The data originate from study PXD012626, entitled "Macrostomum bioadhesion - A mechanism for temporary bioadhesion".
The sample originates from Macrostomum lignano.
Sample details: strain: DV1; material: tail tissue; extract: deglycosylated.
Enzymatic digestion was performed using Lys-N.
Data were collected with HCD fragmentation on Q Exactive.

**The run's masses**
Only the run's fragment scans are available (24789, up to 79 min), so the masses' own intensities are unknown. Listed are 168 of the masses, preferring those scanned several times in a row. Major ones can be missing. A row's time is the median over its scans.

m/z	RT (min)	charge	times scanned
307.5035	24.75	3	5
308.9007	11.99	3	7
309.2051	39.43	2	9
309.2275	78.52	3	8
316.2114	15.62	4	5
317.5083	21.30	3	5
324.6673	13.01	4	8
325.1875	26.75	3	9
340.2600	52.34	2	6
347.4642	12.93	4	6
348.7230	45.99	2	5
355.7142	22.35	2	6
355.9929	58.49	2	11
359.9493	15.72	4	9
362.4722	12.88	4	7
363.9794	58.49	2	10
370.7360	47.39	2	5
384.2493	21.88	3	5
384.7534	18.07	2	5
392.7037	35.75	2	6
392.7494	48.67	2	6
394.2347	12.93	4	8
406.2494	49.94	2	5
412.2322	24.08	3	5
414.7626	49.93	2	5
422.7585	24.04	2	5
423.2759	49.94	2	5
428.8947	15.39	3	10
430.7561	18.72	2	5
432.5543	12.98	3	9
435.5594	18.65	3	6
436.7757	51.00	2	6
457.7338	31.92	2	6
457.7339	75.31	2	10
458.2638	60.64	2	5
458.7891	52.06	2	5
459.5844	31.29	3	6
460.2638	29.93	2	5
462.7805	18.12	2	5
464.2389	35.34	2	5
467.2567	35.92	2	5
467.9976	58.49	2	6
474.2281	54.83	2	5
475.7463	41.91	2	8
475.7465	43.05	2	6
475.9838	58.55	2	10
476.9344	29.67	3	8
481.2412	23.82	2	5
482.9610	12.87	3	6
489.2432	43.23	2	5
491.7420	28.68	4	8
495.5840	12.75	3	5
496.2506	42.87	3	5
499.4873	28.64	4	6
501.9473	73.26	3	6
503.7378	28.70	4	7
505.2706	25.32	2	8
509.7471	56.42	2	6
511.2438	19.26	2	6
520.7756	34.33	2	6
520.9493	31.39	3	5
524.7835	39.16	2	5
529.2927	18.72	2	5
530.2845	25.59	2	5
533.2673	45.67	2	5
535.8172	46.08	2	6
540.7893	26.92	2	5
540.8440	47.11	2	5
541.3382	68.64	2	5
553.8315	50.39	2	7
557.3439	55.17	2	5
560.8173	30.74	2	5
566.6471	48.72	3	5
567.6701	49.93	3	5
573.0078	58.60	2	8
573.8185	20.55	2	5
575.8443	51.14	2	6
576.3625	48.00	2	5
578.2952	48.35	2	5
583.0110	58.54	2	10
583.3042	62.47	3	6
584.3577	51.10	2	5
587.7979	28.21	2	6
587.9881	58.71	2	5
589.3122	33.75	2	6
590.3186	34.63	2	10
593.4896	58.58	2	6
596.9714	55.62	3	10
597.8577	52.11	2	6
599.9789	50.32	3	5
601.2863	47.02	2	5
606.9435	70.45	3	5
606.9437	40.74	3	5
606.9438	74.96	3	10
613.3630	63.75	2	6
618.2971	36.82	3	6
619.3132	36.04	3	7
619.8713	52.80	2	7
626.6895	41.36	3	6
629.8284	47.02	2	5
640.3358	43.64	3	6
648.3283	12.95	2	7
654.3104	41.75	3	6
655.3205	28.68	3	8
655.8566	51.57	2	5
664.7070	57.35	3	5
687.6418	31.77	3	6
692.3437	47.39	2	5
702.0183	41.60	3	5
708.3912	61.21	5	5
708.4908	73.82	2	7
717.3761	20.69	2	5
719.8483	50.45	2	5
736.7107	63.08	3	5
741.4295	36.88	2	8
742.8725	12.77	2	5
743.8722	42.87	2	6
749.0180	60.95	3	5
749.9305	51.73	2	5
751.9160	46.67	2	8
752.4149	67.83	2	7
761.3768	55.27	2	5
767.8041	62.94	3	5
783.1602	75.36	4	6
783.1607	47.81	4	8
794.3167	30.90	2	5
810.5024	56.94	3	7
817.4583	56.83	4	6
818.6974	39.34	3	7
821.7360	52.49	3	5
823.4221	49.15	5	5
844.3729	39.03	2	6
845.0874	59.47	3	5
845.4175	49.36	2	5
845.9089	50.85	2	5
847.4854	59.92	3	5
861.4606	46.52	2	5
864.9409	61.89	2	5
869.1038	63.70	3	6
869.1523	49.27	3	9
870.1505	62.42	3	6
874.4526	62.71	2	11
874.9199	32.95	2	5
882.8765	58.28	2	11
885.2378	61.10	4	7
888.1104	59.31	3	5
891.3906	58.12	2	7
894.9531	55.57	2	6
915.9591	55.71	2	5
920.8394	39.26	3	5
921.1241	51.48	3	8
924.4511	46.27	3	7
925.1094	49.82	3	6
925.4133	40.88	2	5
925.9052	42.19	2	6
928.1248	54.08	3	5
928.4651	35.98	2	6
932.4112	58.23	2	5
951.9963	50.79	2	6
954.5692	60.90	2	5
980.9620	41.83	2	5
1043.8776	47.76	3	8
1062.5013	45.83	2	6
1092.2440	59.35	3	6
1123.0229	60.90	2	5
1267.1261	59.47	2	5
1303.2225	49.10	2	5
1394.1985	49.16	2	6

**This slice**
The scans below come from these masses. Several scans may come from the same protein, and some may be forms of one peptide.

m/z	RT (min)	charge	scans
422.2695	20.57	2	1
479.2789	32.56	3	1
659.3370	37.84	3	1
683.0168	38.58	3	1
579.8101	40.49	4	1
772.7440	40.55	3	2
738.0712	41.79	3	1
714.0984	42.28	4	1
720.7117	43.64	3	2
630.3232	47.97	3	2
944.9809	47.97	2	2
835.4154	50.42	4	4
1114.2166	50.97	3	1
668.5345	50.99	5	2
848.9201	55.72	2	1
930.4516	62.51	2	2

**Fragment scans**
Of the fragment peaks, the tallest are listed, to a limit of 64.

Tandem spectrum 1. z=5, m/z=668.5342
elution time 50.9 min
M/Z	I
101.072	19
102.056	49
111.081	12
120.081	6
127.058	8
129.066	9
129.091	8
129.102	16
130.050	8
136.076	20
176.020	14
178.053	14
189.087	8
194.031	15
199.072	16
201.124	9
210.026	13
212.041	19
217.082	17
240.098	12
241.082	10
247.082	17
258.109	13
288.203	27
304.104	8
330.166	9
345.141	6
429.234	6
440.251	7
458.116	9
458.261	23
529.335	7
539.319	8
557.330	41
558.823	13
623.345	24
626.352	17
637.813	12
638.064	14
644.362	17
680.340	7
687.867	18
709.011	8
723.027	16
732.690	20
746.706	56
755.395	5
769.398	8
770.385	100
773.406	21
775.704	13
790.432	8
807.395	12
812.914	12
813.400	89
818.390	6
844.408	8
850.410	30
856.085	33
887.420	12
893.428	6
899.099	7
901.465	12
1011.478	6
Peptide matches:
1) KSLEVSEQEAAQREESYEETIRELTDRL [confident, 99%]
Protein: Tropomyosin (BOX15_Mlig018936g2, A0A267H1L2)
Ion assignments: y19+++ 770.385, y20+++ 813.400, y18+++ 746.706, immonium E 102.056, b5 557.330, y21+++ 856.085, y2 288.203, y10++ 623.345, b4 458.261, b7 773.406, immonium Y 136.076, immonium Q 101.072, y11++ 687.867, SE internal 217.082, b6-H2O 626.352, b6 644.362, SE-H2O internal 199.072, y17+++ 723.027, EQ internal 258.109, y9++ 558.823, y13++ 812.914, b8 901.465, EQ-H2O internal 240.098, SLE internal 330.166, SL internal 201.124, b5-H2O 539.319, SE-CO internal 189.087, y12++ 769.398, b4-H2O 440.251, a5 529.335, y16+++ 680.340, y22+++ 899.099, SLEV internal 429.234, SEQ internal 345.141, b7-H2O 755.395

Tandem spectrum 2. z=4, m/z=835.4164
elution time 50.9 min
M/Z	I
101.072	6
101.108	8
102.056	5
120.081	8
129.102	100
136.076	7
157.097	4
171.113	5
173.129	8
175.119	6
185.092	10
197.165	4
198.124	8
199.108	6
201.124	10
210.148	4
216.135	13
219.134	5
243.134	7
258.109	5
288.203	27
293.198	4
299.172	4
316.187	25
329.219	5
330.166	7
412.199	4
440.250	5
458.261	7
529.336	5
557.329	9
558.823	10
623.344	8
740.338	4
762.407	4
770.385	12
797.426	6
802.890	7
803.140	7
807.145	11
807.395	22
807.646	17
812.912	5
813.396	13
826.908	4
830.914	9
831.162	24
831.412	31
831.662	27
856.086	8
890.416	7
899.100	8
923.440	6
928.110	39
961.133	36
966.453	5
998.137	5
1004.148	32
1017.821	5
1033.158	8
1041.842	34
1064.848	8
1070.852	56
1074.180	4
The same neutral mass as scan 1, in a different charge state and at about the same time. Recurring here: scan 1's y2, y9++, y10++, y13++, y19+++, y20+++, y21+++ and y22+++.
Peptide matches:
1) KSLEVSEQEAAQREESYEETIRELTDRL [fairly confident, 90%]
Protein: Tropomyosin (BOX15_Mlig018936g2, A0A267H1L2)
Ion assignments: y27+++ 1070.852, y23+++ 928.110, y24+++ 961.133, y26+++ 1041.842, y25+++ 1004.148, p-NH3++++ iso1 831.412, y2 288.203, p-NH3++++ iso2 831.662, p-NH3++++ 831.162, b2 216.135, y20+++ 813.396, y19+++ 770.385, y9++ 558.823, SL internal 201.124, p-H2O++++ 830.914, b5 557.329, SL-CO internal 173.129, b2-H2O 198.124, y10++ 623.344, y22+++ 899.100, a1 101.108, y21+++ 856.086, SLE internal 330.166, b4 458.261, immonium Y 136.076, LE internal 243.134, b2-NH3 199.108, immonium Q 101.072, y13++ 812.912, EQ internal 258.109, immonium E 102.056, b3 329.219, b4-H2O 440.250, b26+++ 1017.821, a5 529.336

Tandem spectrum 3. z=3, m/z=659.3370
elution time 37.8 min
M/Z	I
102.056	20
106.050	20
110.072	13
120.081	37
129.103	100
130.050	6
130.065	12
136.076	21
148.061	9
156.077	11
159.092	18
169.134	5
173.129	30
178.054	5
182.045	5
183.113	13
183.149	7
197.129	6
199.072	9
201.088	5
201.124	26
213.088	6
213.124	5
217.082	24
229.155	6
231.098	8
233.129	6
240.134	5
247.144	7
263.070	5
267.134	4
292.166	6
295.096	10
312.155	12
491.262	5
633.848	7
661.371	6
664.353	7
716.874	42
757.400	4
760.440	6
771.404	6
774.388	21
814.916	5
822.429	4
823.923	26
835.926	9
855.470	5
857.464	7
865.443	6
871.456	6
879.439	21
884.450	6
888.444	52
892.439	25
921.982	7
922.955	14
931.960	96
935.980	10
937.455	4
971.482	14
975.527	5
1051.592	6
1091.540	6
Peptide matches:
1) ISEVDLGRVDSRLETAES [confident, 99%]
Protein: Tropomyosin (BOX15_Mlig018936g2, A0A267H1L2)
Ion assignments: y17++ 931.960, y16++ 888.444, y13++ 716.874, a2 173.129, y15++ 823.923, b2 201.124, y8 892.439, y2-H2O 217.082, y16-H2O++ 879.439, y14++ 774.388, immonium E 102.056, y1 106.050, y17-H2O++ 922.955, b2-H2O 183.113, b3-H2O 312.155, b17++ 935.980, ET internal 231.098, b12++ 664.353, b16++ 871.456, ET-H2O internal 213.088, y15-H2O++ 814.916, AE internal 201.088

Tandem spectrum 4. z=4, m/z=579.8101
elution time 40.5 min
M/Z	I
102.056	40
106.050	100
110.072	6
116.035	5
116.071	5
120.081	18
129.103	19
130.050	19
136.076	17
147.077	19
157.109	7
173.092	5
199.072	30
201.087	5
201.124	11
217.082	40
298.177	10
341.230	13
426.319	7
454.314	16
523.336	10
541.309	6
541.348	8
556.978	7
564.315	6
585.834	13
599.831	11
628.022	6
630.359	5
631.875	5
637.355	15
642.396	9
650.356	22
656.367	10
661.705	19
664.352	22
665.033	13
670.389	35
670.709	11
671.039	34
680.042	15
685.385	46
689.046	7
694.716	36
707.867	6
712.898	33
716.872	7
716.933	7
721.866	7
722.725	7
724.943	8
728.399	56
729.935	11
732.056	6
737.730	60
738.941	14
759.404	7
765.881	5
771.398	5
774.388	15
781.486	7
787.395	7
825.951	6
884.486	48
Relative to scan 3, this peptide measures about 340.22 Da heavier. Recurring here: that scan's y1, y13++ and y14++. Moved by the same mass: that scan's b2 to 541.348 (b5 here).
Peptide matches:
1) RLAISEVDLGRVDSRLETAES [confident, 99%]
Protein: Tropomyosin (BOX15_Mlig018936g2, A0A267H1L2)
Ion assignments: y1 106.050, b20+++ 737.730, b8 884.486, immonium E 102.056, y2-H2O 217.082, b19+++ 694.716, b6 670.389, b18+++ 671.039, b13++ 712.898, b4 454.314, y14++ 774.388, b17+++ 637.355, b3 341.230, IS internal 201.124, b5-H2O 523.336, a6 642.396, b5 541.348, a4 426.319, y7-H2O 787.395, y13++ 716.872, y13-H2O++ 707.867, b15-NH3++ 825.951, y14-NH3++ 765.881, TA internal 173.092, AE internal 201.087

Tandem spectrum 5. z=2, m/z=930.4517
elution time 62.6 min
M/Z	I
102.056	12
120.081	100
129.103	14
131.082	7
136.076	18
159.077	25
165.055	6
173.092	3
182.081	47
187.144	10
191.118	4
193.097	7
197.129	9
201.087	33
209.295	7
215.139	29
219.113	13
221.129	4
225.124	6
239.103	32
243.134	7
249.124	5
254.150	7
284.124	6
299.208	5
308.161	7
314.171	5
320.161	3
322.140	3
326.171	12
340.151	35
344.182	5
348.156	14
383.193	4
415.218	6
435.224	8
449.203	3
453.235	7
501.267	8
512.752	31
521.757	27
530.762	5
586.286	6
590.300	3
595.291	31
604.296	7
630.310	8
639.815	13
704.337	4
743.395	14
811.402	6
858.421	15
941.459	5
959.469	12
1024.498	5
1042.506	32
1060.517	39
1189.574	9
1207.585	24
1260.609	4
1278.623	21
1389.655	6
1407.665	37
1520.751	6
Peptide matches:
1) KGISDELDTTFAELTGY [confident, 99%]
Protein: Tropomyosin (BOX15_Mlig018936g2, A0A267H1L2)
Ion assignments: immonium F 120.081, y1 182.081, b10 1060.517, b13 1407.665, y3 340.151, AE internal 201.087, b10-H2O 1042.506, y2 239.103, b11-H2O++ 595.291, LT internal 215.139, b10-H2O++ 521.757, TG internal 159.077, b11 1207.585, b12 1278.623, immonium Y 136.076, b8 858.421, FAE internal 348.156, b7 743.395, FA internal 219.113, b12++ 639.815, immonium E 102.056, ELT-H2O internal 326.171, b9 959.469, LT-CO internal 187.144, b11-H2O 1189.574, LT-H2O internal 197.129, b6 630.310, y4-H2O 435.224, b5 501.267, y4 453.235, EL internal 243.134, b11++ 604.296, TG-CO internal 131.082, b14 1520.751, AELT internal 415.218, EL-H2O internal 225.124, b13-H2O 1389.655, b15++ 811.402, b3 299.208, b9-H2O 941.459, AEL internal 314.171, ELT internal 344.182, b10++ 530.762, TF internal 249.124, FA-CO internal 191.118, b13++ 704.337, b12-H2O 1260.609, TF-CO internal 221.129, AE-CO internal 173.092, TFA internal 320.161, y3-H2O 322.140, TFAE internal 449.203

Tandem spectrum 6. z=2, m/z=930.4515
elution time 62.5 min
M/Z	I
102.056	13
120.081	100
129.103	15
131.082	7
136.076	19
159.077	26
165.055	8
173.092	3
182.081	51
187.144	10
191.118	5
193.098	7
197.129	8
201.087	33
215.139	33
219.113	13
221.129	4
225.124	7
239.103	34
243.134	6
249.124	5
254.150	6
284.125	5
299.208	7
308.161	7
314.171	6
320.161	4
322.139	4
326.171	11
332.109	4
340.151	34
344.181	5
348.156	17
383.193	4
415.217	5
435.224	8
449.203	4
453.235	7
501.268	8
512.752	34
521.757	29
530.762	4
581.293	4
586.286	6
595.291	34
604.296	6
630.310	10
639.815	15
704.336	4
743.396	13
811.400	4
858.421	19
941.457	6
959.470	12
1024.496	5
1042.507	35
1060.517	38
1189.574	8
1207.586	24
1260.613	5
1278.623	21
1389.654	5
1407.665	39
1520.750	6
Same precursor as scan 5 and at about the same time. The peaks in common include that scan's b13, b13++, b14, b15++, y1, y2, y3 and y4.
Peptide matches:
1) KGISDELDTTFAELTGY [confident, 99%]
Protein: Tropomyosin (BOX15_Mlig018936g2, A0A267H1L2)
Ion assignments: immonium F 120.081, y1 182.081, b13 1407.665, b10 1060.517, b10-H2O 1042.507, y3 340.151, y2 239.103, b11-H2O++ 595.291, LT internal 215.139, AE internal 201.087, b10-H2O++ 521.757, TG internal 159.077, b11 1207.586, b12 1278.623, immonium Y 136.076, b8 858.421, FAE internal 348.156, b12++ 639.815, FA internal 219.113, immonium E 102.056, b7 743.396, b9 959.470, ELT-H2O internal 326.171, LT-CO internal 187.144, b6 630.310, b11-H2O 1189.574, LT-H2O internal 197.129, b5 501.268, y4-H2O 435.224, EL-H2O internal 225.124, b3 299.208, y4 453.235, TG-CO internal 131.082, b11++ 604.296, EL internal 243.134, b9-H2O 941.457, AEL internal 314.171, b14 1520.750, TF internal 249.124, AELT internal 415.217, b13-H2O 1389.654, ELT internal 344.181, FA-CO internal 191.118, b12-H2O 1260.613, b15++ 811.400, TFA internal 320.161, b10++ 530.762, TFAE internal 449.203, SDE internal 332.109, TF-CO internal 221.129, b13++ 704.336, y3-H2O 322.139, AE-CO internal 173.092

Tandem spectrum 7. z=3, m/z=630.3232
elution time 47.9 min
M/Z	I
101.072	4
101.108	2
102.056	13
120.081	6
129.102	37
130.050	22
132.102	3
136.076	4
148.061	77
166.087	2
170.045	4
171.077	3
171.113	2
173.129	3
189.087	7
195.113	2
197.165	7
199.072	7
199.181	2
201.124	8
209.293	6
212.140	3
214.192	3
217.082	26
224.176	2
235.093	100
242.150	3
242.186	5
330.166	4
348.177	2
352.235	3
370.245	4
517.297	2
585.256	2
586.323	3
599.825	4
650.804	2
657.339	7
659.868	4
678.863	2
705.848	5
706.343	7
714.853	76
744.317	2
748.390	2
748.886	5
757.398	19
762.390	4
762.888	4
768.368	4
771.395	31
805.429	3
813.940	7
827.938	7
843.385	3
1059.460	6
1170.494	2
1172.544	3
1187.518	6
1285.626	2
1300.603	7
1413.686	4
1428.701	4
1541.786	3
Peptide matches:
1) KLQSEVDRLEDDLLSE [confident, 99%]
Protein: Tropomyosin (BOX15_Mlig018936g2, A0A267H1L2)
Ion assignments: y2 235.093, y1 148.061, b12++ 714.853, b13++ 771.395, y2-H2O 217.082, y1-H2O 130.050, immonium E 102.056, LS internal 201.124, b12-NH3++ 706.343, b11++ 657.339, b14++ 827.938, b2 242.186, b12-H2O++ 705.848, b3 370.245, immonium Q 101.072, b12 1428.701, b13-NH3++ 762.888, b10++ 599.825, y3-H2O 330.166, b13-H2O++ 762.390, LQ internal 242.150, LS-CO internal 173.129, b3-H2O 352.235, a2 214.192, b5 586.323, b13 1541.786, b2-H2O 224.176, a1 101.108, y3 348.177, y11-H2O 1285.626

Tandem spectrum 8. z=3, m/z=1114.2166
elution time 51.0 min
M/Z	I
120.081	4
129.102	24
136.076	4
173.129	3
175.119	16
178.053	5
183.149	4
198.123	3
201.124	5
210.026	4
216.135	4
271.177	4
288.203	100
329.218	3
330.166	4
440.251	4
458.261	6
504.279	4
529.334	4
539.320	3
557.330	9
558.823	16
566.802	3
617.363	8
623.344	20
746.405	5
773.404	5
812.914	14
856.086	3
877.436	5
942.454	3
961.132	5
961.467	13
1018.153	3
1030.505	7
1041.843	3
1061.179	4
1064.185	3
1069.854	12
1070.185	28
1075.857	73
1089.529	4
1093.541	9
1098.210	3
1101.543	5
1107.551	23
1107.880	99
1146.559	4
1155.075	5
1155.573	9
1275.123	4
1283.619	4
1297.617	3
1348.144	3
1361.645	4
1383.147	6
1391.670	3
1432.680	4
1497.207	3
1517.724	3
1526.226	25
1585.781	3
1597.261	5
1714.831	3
Peptide matches:
1) KSLEVSEQEAAQREESYEETIRELTDRL as its M+2 isotope [confident, 99%]
Protein: Tropomyosin (BOX15_Mlig018936g2, A0A267H1L2)
Ion assignments: y2 288.203, p-NH3+++ 1107.880, b26++ 1526.226, p-H2O+++ 1107.551, y10++ 623.344, y9++ 558.823, y13++ 812.914, y19++ iso1 1155.573, b5 557.330, y5 617.363, b9 1030.505, y23-NH3++ 1383.147, b4 458.261, y19++ 1155.075, y6 746.405, y14++ 877.436, SL internal 201.124, y27-NH3++ 1597.261, b7 773.404, b10 1101.543, immonium Y 136.076, y24-NH3++ 1432.680, y19-NH3++ 1146.559, b2 216.135, b23++ 1361.645, SLE internal 330.166, a5 529.334, y4 504.279, y2-NH3 271.177, y21++ 1283.619, b4-H2O 440.251, b3 329.218, y26+++ 1041.843, b14 1585.781, b2-H2O 198.123, b26-NH3++ 1517.724, y23++ 1391.670, SL-CO internal 173.129, b15 1714.831, b5-H2O 539.320, y25-NH3++ 1497.207, y22++ 1348.144

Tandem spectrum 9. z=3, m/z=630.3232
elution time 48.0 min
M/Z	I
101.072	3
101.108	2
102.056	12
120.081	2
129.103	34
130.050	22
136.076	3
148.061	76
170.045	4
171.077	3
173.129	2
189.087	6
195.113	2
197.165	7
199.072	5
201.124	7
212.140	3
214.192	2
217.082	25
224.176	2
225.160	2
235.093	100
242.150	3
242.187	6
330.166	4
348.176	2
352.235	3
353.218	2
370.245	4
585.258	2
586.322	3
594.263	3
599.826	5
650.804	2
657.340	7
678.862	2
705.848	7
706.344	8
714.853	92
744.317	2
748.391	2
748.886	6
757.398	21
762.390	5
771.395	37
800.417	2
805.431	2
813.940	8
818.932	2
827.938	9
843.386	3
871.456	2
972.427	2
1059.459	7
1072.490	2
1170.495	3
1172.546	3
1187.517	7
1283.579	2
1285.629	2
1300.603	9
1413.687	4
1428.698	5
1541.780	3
Same precursor as scan 7 and at about the same time. Recurring here: scan 7's b12, b12++, b13, b13++, b14++, y1, y2 and y3.
Peptide matches:
1) KLQSEVDRLEDDLLSE [confident, 99%]
Protein: Tropomyosin (BOX15_Mlig018936g2, A0A267H1L2)
Ion assignments: y2 235.093, b12++ 714.853, y1 148.061, b13++ 771.395, y2-H2O 217.082, y1-H2O 130.050, immonium E 102.056, b14++ 827.938, b12-NH3++ 706.344, b11++ 657.340, b12-H2O++ 705.848, LS internal 201.124, b2 242.187, b12 1428.698, b13-H2O++ 762.390, b10++ 599.826, b3 370.245, y3-H2O 330.166, LQ internal 242.150, b13 1541.780, b3-H2O 352.235, b5 586.322, immonium Q 101.072, b2-H2O 224.176, a1 101.108, a2 214.192, b7 800.417, y3 348.176, y11-H2O 1285.629, LS-CO internal 173.129, b14-H2O++ 818.932, b15++ 871.456, b3-NH3 353.218, b2-NH3 225.160

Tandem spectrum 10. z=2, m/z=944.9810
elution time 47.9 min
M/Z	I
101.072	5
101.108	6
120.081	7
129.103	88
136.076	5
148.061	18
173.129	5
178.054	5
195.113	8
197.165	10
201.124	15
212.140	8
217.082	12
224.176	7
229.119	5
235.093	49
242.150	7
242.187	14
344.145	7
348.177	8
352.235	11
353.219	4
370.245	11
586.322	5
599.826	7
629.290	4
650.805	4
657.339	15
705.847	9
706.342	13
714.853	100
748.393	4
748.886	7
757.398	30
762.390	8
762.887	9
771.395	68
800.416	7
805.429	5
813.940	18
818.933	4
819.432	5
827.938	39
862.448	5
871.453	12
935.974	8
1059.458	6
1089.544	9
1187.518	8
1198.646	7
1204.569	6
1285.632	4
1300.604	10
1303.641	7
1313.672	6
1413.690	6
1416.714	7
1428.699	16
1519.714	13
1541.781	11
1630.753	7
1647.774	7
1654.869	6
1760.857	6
The same neutral mass as scan 7, in a different charge state and at about the same time. Shared peaks include that scan's b12, b12++, b13, b13++, b14++, y1, y2 and y3.
Peptide matches:
1) KLQSEVDRLEDDLLSE [confident, 99%]
Protein: Tropomyosin (BOX15_Mlig018936g2, A0A267H1L2)
Ion assignments: b12++ 714.853, b13++ 771.395, y2 235.093, b14++ 827.938, y1 148.061, b12 1428.699, b11++ 657.339, LS internal 201.124, b2 242.187, b12-NH3++ 706.342, y13 1519.714, b15++ 871.453, y2-H2O 217.082, b13 1541.781, b3-H2O 352.235, b3 370.245, b13-NH3++ 762.887, b12-H2O++ 705.847, y9 1089.544, y3 348.177, b13-H2O++ 762.390, p-H2O++ 935.974, b10++ 599.826, y14 1647.774, y11 1303.641, EVD internal 344.145, y14-NH3 1630.753, b7 800.416, b2-H2O 224.176, LQ internal 242.150, b10 1198.646, a1 101.108, b11 1313.672, y10 1204.569, y15 1760.857, b14 1654.869, b14-H2O++ iso1 819.432, immonium Q 101.072, b5 586.322, EV internal 229.119, LS-CO internal 173.129, b15-H2O++ 862.448, b3-NH3 353.219, b14-H2O++ 818.933, y11-H2O 1285.632

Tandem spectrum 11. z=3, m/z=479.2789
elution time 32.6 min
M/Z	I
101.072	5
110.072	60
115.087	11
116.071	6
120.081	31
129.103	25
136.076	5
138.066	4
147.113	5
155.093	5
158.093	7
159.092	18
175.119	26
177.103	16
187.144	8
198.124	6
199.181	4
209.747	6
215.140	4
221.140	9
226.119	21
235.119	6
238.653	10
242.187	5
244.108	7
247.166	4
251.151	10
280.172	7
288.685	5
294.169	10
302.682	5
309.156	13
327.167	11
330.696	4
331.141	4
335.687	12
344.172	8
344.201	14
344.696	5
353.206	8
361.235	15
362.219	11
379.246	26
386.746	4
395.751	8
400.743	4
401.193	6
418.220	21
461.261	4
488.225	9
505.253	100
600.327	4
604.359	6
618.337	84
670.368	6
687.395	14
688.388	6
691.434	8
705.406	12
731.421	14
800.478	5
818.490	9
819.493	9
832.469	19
Peptide matches:
1) KLHPQTIISGWR [confident, 99%]
Protein: T-complex protein 1 subunit beta (BOX15_Mlig009724g1, A0A267HB37)
Ion assignments: y4 505.253, y5 618.337, immonium H 110.072, y1 175.119, b3 379.246, PQ internal 226.119, y3 418.220, y7 832.469, immonium W 159.092, b3-H2O 361.235, b6-H2O 687.395, y6 731.421, b6-H2O++ 344.201, PQT-H2O internal 309.156, b6 705.406, b3-NH3 362.219, PQT internal 327.167, b5-NH3++ 294.169, b4++ 238.653, LH internal 251.151, b7 iso1 819.493, b7 818.490, y4-NH3 488.225, TI-CO internal 187.144, y2-NH3 344.172, b6++ 353.206, y1-NH3 158.093, GW internal 244.108, HP internal 235.119, y3-NH3 401.193, PQ-CO internal 198.124, b5 604.359, b6-NH3++ 344.696, immonium Q 101.072, b2 242.187, b7-H2O 800.478, b5++ 302.682, b7-H2O++ 400.743, SGW internal 331.141, TI internal 215.140, y5-H2O 600.327

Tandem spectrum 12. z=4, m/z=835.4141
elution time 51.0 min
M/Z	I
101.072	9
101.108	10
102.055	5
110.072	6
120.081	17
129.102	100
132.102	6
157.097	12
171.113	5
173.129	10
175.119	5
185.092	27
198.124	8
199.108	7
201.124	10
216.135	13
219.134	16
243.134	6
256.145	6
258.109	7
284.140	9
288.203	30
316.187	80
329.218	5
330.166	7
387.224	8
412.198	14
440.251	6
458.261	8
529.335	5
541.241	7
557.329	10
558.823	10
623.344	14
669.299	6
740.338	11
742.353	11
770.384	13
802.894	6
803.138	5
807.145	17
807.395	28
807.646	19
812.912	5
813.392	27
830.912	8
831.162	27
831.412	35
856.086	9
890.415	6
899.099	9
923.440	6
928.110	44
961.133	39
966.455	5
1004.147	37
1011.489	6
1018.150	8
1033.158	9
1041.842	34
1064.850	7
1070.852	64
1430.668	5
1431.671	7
The same neutral mass as scan 1, in a different charge state and at about the same time. Recurring here: scan 1's y2, y9++, y10++, y13++, y19+++, y20+++, y21+++ and y22+++.
Peptide matches:
1) KSLEVSEQEAAQREESYEETIRELTDRL [confident, 99%]
Protein: Tropomyosin (BOX15_Mlig018936g2, A0A267H1L2)
Ion assignments: y27+++ 1070.852, y23+++ 928.110, y24+++ 961.133, y25+++ 1004.147, p-NH3++++ iso1 831.412, y26+++ 1041.842, y2 288.203, y20+++ 813.392, p-NH3++++ 831.162, y10++ 623.344, b2 216.135, y19+++ 770.384, SL internal 201.124, a1 101.108, y9++ 558.823, b5 557.329, SL-CO internal 173.129, y22+++ 899.099, y21+++ 856.086, immonium Q 101.072, p-H2O++++ 830.912, b2-H2O 198.124, b4 458.261, b2-NH3 199.108, SLE internal 330.166, EQ internal 258.109, y1 132.102, LE internal 243.134, y16-NH3++ 1011.489, b4-H2O 440.251, y13++ 812.912, b3 329.218, a5 529.335, immonium E 102.055

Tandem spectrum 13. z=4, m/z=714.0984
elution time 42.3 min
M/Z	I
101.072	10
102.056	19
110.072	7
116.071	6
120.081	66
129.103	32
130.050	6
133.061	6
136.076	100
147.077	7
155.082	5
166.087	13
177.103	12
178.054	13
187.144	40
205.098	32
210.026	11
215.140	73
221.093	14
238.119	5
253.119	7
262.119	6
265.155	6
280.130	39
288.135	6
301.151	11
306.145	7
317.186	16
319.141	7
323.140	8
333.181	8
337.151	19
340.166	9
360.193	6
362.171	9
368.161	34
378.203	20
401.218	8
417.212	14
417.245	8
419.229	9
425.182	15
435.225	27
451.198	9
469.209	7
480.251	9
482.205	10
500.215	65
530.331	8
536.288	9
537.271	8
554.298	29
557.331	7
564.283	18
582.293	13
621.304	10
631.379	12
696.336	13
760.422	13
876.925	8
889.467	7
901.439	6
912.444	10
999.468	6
Peptide matches:
1) KSLEVSEQEAAQREESYEETIREL [fairly confident, 90%]
Protein: Tropomyosin (BOX15_Mlig018936g2, A0A267H1L2)
Ion assignments: immonium Y 136.076, b7-H2O++ 378.203, immonium E 102.056, y6 760.422, y5 631.379, immonium Q 101.072, y15++ 912.444, y3 417.245, y4 530.331, y14++ 876.925, y7 889.467, b5 557.331, b16++ 901.439

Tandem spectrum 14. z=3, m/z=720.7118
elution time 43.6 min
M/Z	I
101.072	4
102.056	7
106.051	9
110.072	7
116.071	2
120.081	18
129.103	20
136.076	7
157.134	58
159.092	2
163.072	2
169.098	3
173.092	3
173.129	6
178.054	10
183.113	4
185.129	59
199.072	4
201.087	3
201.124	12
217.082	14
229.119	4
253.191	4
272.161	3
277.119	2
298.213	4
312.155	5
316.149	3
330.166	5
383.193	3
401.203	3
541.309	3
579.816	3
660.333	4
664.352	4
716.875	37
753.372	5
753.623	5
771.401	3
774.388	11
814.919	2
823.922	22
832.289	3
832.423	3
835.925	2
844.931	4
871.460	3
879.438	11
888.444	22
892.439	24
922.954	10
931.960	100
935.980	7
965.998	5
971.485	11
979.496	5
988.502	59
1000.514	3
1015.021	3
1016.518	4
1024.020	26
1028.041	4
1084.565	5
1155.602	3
Compared with scan 4, the neutral mass is about 156.10 Da lighter. The peaks in common include scan 4's y1, y13++ and y14++. Moved by the same mass: that scan's b3 to 185.129 (b2 here), b4 to 298.213 (b3 here).
Peptide matches:
1) LAISEVDLGRVDSRLETAES [confident, 99%]
Protein: Tropomyosin (BOX15_Mlig018936g2, A0A267H1L2)
Ion assignments: y17++ 931.960, y18++ 988.502, b2 185.129, a2 157.134, y13++ 716.875, y19++ 1024.020, y8 892.439, y15++ 823.922, y16++ 888.444, y2-H2O 217.082, IS internal 201.124, y14++ 774.388, y16-H2O++ 879.438, y17-H2O++ 922.954, y1 106.051, immonium E 102.056, IS-CO internal 173.129, ISE internal 330.166, y18-H2O++ 979.496, ISE-H2O internal 312.155, EV internal 229.119, b19++ 1028.041, b3 298.213, y12++ 660.333, IS-H2O internal 183.113, AE internal 201.087, TA internal 173.092, y19-H2O++ 1015.021, AIS internal 272.161, AISE internal 401.203, SEV internal 316.149, y15-H2O++ 814.919

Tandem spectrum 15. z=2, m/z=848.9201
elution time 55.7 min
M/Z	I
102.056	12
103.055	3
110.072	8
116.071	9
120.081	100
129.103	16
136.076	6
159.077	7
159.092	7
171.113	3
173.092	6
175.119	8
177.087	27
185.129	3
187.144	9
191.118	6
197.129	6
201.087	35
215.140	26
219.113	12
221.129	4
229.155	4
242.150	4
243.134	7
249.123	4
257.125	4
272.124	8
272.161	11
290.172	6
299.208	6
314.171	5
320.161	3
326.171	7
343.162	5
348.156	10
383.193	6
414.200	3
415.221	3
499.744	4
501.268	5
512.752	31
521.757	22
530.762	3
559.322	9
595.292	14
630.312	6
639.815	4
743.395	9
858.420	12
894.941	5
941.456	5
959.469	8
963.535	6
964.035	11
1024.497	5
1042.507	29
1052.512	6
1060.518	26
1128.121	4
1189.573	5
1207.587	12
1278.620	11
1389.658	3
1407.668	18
Relative to scan 6, the neutral mass is about 163.06 Da lighter. The peaks in common include that scan's b8, b9, b10, b10++, b11, b12, b12++ and b13. Shifted by that mass: that scan's y3 to 177.087 (y2 here), y4 to 290.172 (y3 here).
Peptide matches:
1) KGISDELDTTFAELTG [confident, 99%]
Protein: Tropomyosin (BOX15_Mlig018936g2, A0A267H1L2)
Ion assignments: immonium F 120.081, AE internal 201.087, b10-H2O 1042.507, y2 177.087, LT internal 215.140, b10 1060.518, b10-H2O++ 521.757, b13 1407.668, b11-H2O++ 595.292, b8 858.420, immonium E 102.056, FA internal 219.113, b11 1207.587, y3-H2O 272.161, b12 1278.620, FAE internal 348.156, b7 743.395, LT-CO internal 187.144, b9 959.469, EL internal 243.134, y2-H2O 159.077, AE-CO internal 173.092, LT-H2O internal 197.129, b6 630.312, y3 290.172, FA-CO internal 191.118, b3 299.208, b5 501.268, b9-H2O 941.456, b11-H2O 1189.573, AEL internal 314.171, b12++ 639.815, TF-CO internal 221.129, TF internal 249.123, b10++ 530.762, GI internal 171.113, TFA internal 320.161, AELT internal 415.221, b13-H2O 1389.658

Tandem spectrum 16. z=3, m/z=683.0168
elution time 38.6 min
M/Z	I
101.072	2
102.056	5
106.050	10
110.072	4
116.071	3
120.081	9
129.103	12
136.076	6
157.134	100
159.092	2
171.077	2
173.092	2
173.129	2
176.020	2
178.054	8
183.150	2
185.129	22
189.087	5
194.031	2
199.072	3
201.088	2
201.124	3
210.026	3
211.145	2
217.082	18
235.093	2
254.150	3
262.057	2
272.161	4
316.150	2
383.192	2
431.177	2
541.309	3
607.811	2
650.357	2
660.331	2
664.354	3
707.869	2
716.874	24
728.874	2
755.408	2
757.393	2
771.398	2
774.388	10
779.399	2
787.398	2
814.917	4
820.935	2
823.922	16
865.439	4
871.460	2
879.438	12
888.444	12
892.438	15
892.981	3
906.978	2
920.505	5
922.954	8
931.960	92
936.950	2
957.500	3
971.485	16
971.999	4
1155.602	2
Compared with scan 3, the neutral mass is about 71.04 Da heavier. The peaks in common include that scan's y1, y8, y13++, y14++, y15++, y16++ and y17++. Moved by the same mass, divided by the ion's charge: that scan's b2 to 272.161 (b3 here), b16++ to 906.978 (b17++ here).
Peptide matches:
1) AISEVDLGRVDSRLETAES [confident, 99%]
Protein: Tropomyosin (BOX15_Mlig018936g2, A0A267H1L2)
Ion assignments: a2 157.134, y17++ 931.960, y13++ 716.874, b2 185.129, y2-H2O 217.082, y15++ 823.922, y8 892.438, y16-H2O++ 879.438, y16++ 888.444, y14++ 774.388, y1 106.050, y17-H2O++ 922.954, immonium E 102.056, y15-H2O++ 814.917, b3 272.161, IS internal 201.124, b3-H2O 254.150, AE internal 201.088, TA internal 173.092, y12++ 660.331, SEV internal 316.150, y2 235.093, y7-H2O 787.398, y13-H2O++ 707.869, b17++ 906.978, IS-CO internal 173.129, b4-H2O 383.192, SEVD internal 431.177, b16++ 871.460, b11 1155.602, b15++ 820.935

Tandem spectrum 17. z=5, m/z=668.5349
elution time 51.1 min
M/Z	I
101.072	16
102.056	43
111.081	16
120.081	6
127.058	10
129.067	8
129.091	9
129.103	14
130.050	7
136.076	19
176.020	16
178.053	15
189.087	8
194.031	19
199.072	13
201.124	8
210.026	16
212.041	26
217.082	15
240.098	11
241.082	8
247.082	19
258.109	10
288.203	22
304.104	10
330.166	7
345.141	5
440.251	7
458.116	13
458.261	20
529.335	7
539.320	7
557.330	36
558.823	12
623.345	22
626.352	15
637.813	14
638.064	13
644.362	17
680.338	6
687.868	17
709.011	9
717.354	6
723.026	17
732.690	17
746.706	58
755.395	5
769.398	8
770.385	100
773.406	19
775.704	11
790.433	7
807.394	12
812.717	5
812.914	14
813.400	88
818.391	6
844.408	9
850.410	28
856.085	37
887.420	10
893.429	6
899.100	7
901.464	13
The same neutral mass as scan 2, at another charge and at about the same time. Shared peaks include that scan's y2, y9++, y10++, y13++, y19+++, y20+++, y21+++ and y22+++.
Peptide matches:
1) KSLEVSEQEAAQREESYEETIRELTDRL [confident, 99%]
Protein: Tropomyosin (BOX15_Mlig018936g2, A0A267H1L2)
Ion assignments: y19+++ 770.385, y20+++ 813.400, y18+++ 746.706, immonium E 102.056, y21+++ 856.085, b5 557.330, y2 288.203, y10++ 623.345, b4 458.261, immonium Y 136.076, b7 773.406, y11++ 687.868, b6 644.362, y17+++ 723.026, immonium Q 101.072, b6-H2O 626.352, SE internal 217.082, y13++ 812.914, SE-H2O internal 199.072, b8 901.464, y9++ 558.823, EQ-H2O internal 240.098, EQ internal 258.109, SE-CO internal 189.087, y12++ 769.398, SL internal 201.124, SLE internal 330.166, a5 529.335, b5-H2O 539.320, y22+++ 899.100, b4-H2O 440.251, y16+++ 680.338, b7-H2O 755.395, SEQ internal 345.141

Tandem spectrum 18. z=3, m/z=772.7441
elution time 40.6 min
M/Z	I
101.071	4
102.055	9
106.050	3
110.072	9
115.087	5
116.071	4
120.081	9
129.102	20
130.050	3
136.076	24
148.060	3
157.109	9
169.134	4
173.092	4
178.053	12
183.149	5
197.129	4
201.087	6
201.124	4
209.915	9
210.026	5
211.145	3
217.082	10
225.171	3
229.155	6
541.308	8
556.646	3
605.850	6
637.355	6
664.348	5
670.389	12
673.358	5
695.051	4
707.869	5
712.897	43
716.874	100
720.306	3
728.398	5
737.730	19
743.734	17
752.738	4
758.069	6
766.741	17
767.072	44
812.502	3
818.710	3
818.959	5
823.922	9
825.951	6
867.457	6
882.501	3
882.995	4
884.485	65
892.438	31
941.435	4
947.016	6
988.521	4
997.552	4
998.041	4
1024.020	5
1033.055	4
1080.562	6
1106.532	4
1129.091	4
Same neutral mass as scan 4, at another charge and at about the same time. The peaks in common include scan 4's b6, b8, b13++, y1 and y13++.
Peptide matches:
1) RLAISEVDLGRVDSRLETAES [fairly confident, 90%]
Protein: Tropomyosin (BOX15_Mlig018936g2, A0A267H1L2)
Ion assignments: y13++ 716.874, b8 884.485, p-NH3+++ 767.072, b13++ 712.897, y8 892.438, p-H2O+++ 766.741, b6 670.389, y2-H2O 217.082, immonium E 102.055, y15++ 823.922, AE internal 201.087, b11++ 605.850, b17-NH3++ 947.016, b8-NH3 867.457, y20++ 1080.562, b15-NH3++ 825.951, y19++ 1024.020, y13-H2O++ 707.869, b16-NH3++ iso1 882.995, IS internal 201.124, b19-NH3++ 1033.055, TA internal 173.092, y10 1106.532, y1 106.050, b16-NH3++ 882.501

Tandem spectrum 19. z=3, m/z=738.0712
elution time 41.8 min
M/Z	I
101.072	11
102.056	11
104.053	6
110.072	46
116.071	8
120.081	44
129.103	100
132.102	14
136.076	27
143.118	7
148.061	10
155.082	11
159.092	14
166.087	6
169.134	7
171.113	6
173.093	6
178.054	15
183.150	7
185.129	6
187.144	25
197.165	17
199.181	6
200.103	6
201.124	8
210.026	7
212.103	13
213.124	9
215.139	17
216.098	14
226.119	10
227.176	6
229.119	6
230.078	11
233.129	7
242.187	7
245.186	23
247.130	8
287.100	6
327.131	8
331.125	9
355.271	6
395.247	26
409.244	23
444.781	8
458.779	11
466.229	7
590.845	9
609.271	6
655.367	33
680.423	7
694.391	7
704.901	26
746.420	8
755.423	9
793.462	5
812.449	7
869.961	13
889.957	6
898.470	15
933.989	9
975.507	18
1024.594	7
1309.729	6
Peptide matches:
1) KILLGGRNGDGVEVTNDGATIL [confident, 99%]
Protein: T-complex protein 1 subunit beta (BOX15_Mlig009724g1, A0A267HB37)
Ion assignments: b13++ 655.367, b14++ 704.901, y2 245.186, b20-H2O++ 975.507, b18++ 898.470, y1 132.102, b17++ 869.961, GDG internal 230.078, immonium E 102.056, b19++ 933.989, b15++ 755.423, b12++ 590.845, TND internal 331.125, b15-H2O++ 746.420, b3-H2O++ 169.134, b2 242.187, b10 1024.594, b16++ 812.449, b13 1309.729, b3 355.271, b18-NH3++ 889.957, NGD internal 287.100, y2-H2O 227.176

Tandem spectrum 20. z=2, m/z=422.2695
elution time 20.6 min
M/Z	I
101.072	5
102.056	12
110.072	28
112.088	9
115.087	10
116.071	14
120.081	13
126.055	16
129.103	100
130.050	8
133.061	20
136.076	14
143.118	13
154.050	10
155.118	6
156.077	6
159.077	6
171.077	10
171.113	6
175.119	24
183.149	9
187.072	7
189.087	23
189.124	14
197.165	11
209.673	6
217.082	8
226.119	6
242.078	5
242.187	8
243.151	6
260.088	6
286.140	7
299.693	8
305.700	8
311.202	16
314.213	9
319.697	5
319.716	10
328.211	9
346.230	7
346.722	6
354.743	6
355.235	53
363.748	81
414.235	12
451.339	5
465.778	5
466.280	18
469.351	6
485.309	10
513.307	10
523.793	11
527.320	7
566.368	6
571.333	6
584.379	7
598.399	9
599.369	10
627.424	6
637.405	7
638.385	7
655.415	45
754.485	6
Peptide matches:
1) KIKVDAVA [fairly confident, 90%]
Protein: T-complex protein 1 subunit beta (BOX15_Mlig009724g1, A0A267HB37)
Ion assignments: b6 655.415, y2 189.124, b6++ 328.211, b2 242.187, b6-NH3 638.385, b5 584.379, b6-H2O 637.405, b4 469.351, b5-H2O 566.368, a6 627.424, b7 754.485, y2-H2O 171.113, b6-NH3++ 319.697, b4-H2O 451.339

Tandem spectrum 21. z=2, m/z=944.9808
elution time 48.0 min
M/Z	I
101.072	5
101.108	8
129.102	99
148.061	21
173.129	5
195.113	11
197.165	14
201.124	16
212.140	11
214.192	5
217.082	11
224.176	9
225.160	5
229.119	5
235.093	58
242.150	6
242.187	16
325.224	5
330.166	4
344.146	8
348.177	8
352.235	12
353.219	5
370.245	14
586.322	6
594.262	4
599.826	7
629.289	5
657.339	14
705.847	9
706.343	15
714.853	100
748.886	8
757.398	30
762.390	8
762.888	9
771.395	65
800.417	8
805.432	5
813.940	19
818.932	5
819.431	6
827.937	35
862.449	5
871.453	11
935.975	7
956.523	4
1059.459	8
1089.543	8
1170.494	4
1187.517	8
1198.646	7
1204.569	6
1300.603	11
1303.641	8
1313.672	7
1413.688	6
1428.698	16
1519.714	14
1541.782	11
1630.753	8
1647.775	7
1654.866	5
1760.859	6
The same precursor as scan 10 and at about the same time. Recurring here: that scan's y2, y3, y9, y10, y11, y13, y14 and y15.
Peptide matches:
1) KLQSEVDRLEDDLLSE [confident, 99%]
Protein: Tropomyosin (BOX15_Mlig018936g2, A0A267H1L2)
Ion assignments: b12++ 714.853, b13++ 771.395, y2 235.093, b14++ 827.937, y1 148.061, b2 242.187, b12 1428.698, LS internal 201.124, b12-NH3++ 706.343, y13 1519.714, b11++ 657.339, b3 370.245, b3-H2O 352.235, y2-H2O 217.082, b15++ 871.453, b13 1541.782, b12-H2O++ 705.847, b13-NH3++ 762.888, b2-H2O 224.176, y9 1089.543, EVD internal 344.146, y3 348.177, b13-H2O++ 762.390, y14-NH3 1630.753, y11 1303.641, a1 101.108, b7 800.417, y14 1647.775, b10++ 599.826, b11 1313.672, b10 1198.646, p-H2O++ 935.975, LQ internal 242.150, y15 1760.859, b5 586.322, y10 1204.569, b14-NH3++ 819.431, EV internal 229.119, b2-NH3 225.160, b14 1654.866, a2 214.192, LS-CO internal 173.129, b15-H2O++ 862.449, immonium Q 101.072, b3-NH3 353.219, b14-H2O++ 818.932, y3-H2O 330.166, b8 956.523

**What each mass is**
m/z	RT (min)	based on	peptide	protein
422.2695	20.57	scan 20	KIKVDAVA	T-complex protein 1 subunit beta (A0A267HB37)
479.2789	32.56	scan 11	KLHPQTIISGWR	T-complex protein 1 subunit beta (A0A267HB37)
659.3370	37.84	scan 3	ISEVDLGRVDSRLETAES	Tropomyosin (A0A267H1L2)
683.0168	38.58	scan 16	AISEVDLGRVDSRLETAES	Tropomyosin (A0A267H1L2)
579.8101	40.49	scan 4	RLAISEVDLGRVDSRLETAES	Tropomyosin (A0A267H1L2)
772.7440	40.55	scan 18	RLAISEVDLGRVDSRLETAES	Tropomyosin (A0A267H1L2)
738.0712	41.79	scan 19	KILLGGRNGDGVEVTNDGATIL	T-complex protein 1 subunit beta (A0A267HB37)
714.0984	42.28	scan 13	KSLEVSEQEAAQREESYEETIREL	Tropomyosin (A0A267H1L2)
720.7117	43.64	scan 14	LAISEVDLGRVDSRLETAES	Tropomyosin (A0A267H1L2)
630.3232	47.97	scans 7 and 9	KLQSEVDRLEDDLLSE	Tropomyosin (A0A267H1L2)
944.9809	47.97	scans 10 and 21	KLQSEVDRLEDDLLSE	Tropomyosin (A0A267H1L2)
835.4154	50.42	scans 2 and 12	KSLEVSEQEAAQREESYEETIRELTDRL	Tropomyosin (A0A267H1L2)
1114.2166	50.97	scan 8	KSLEVSEQEAAQREESYEETIRELTDRL as its M+2 isotope	Tropomyosin (A0A267H1L2)
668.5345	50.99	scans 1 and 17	KSLEVSEQEAAQREESYEETIRELTDRL	Tropomyosin (A0A267H1L2)
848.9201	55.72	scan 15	KGISDELDTTFAELTG	Tropomyosin (A0A267H1L2)
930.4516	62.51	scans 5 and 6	KGISDELDTTFAELTGY	Tropomyosin (A0A267H1L2)

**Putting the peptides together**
- Scans 1, 2, 3, 4, 5, 6, 7, 8, 9, 10, 12, 13, 14, 15, 16, 17, 18 and 21: 9 peptides of Tropomyosin (BOX15_Mlig018936g2, A0A267H1L2). These scans cover residues 224-244, 261-288, 304-319 and 324-340 of its 340 residues.
- Scans 11, 19 and 20: 3 peptides of T-complex protein 1 subunit beta (BOX15_Mlig009724g1, A0A267HB37). These scans cover residues 48-69, 118-129 and 253-260 of its 530 residues.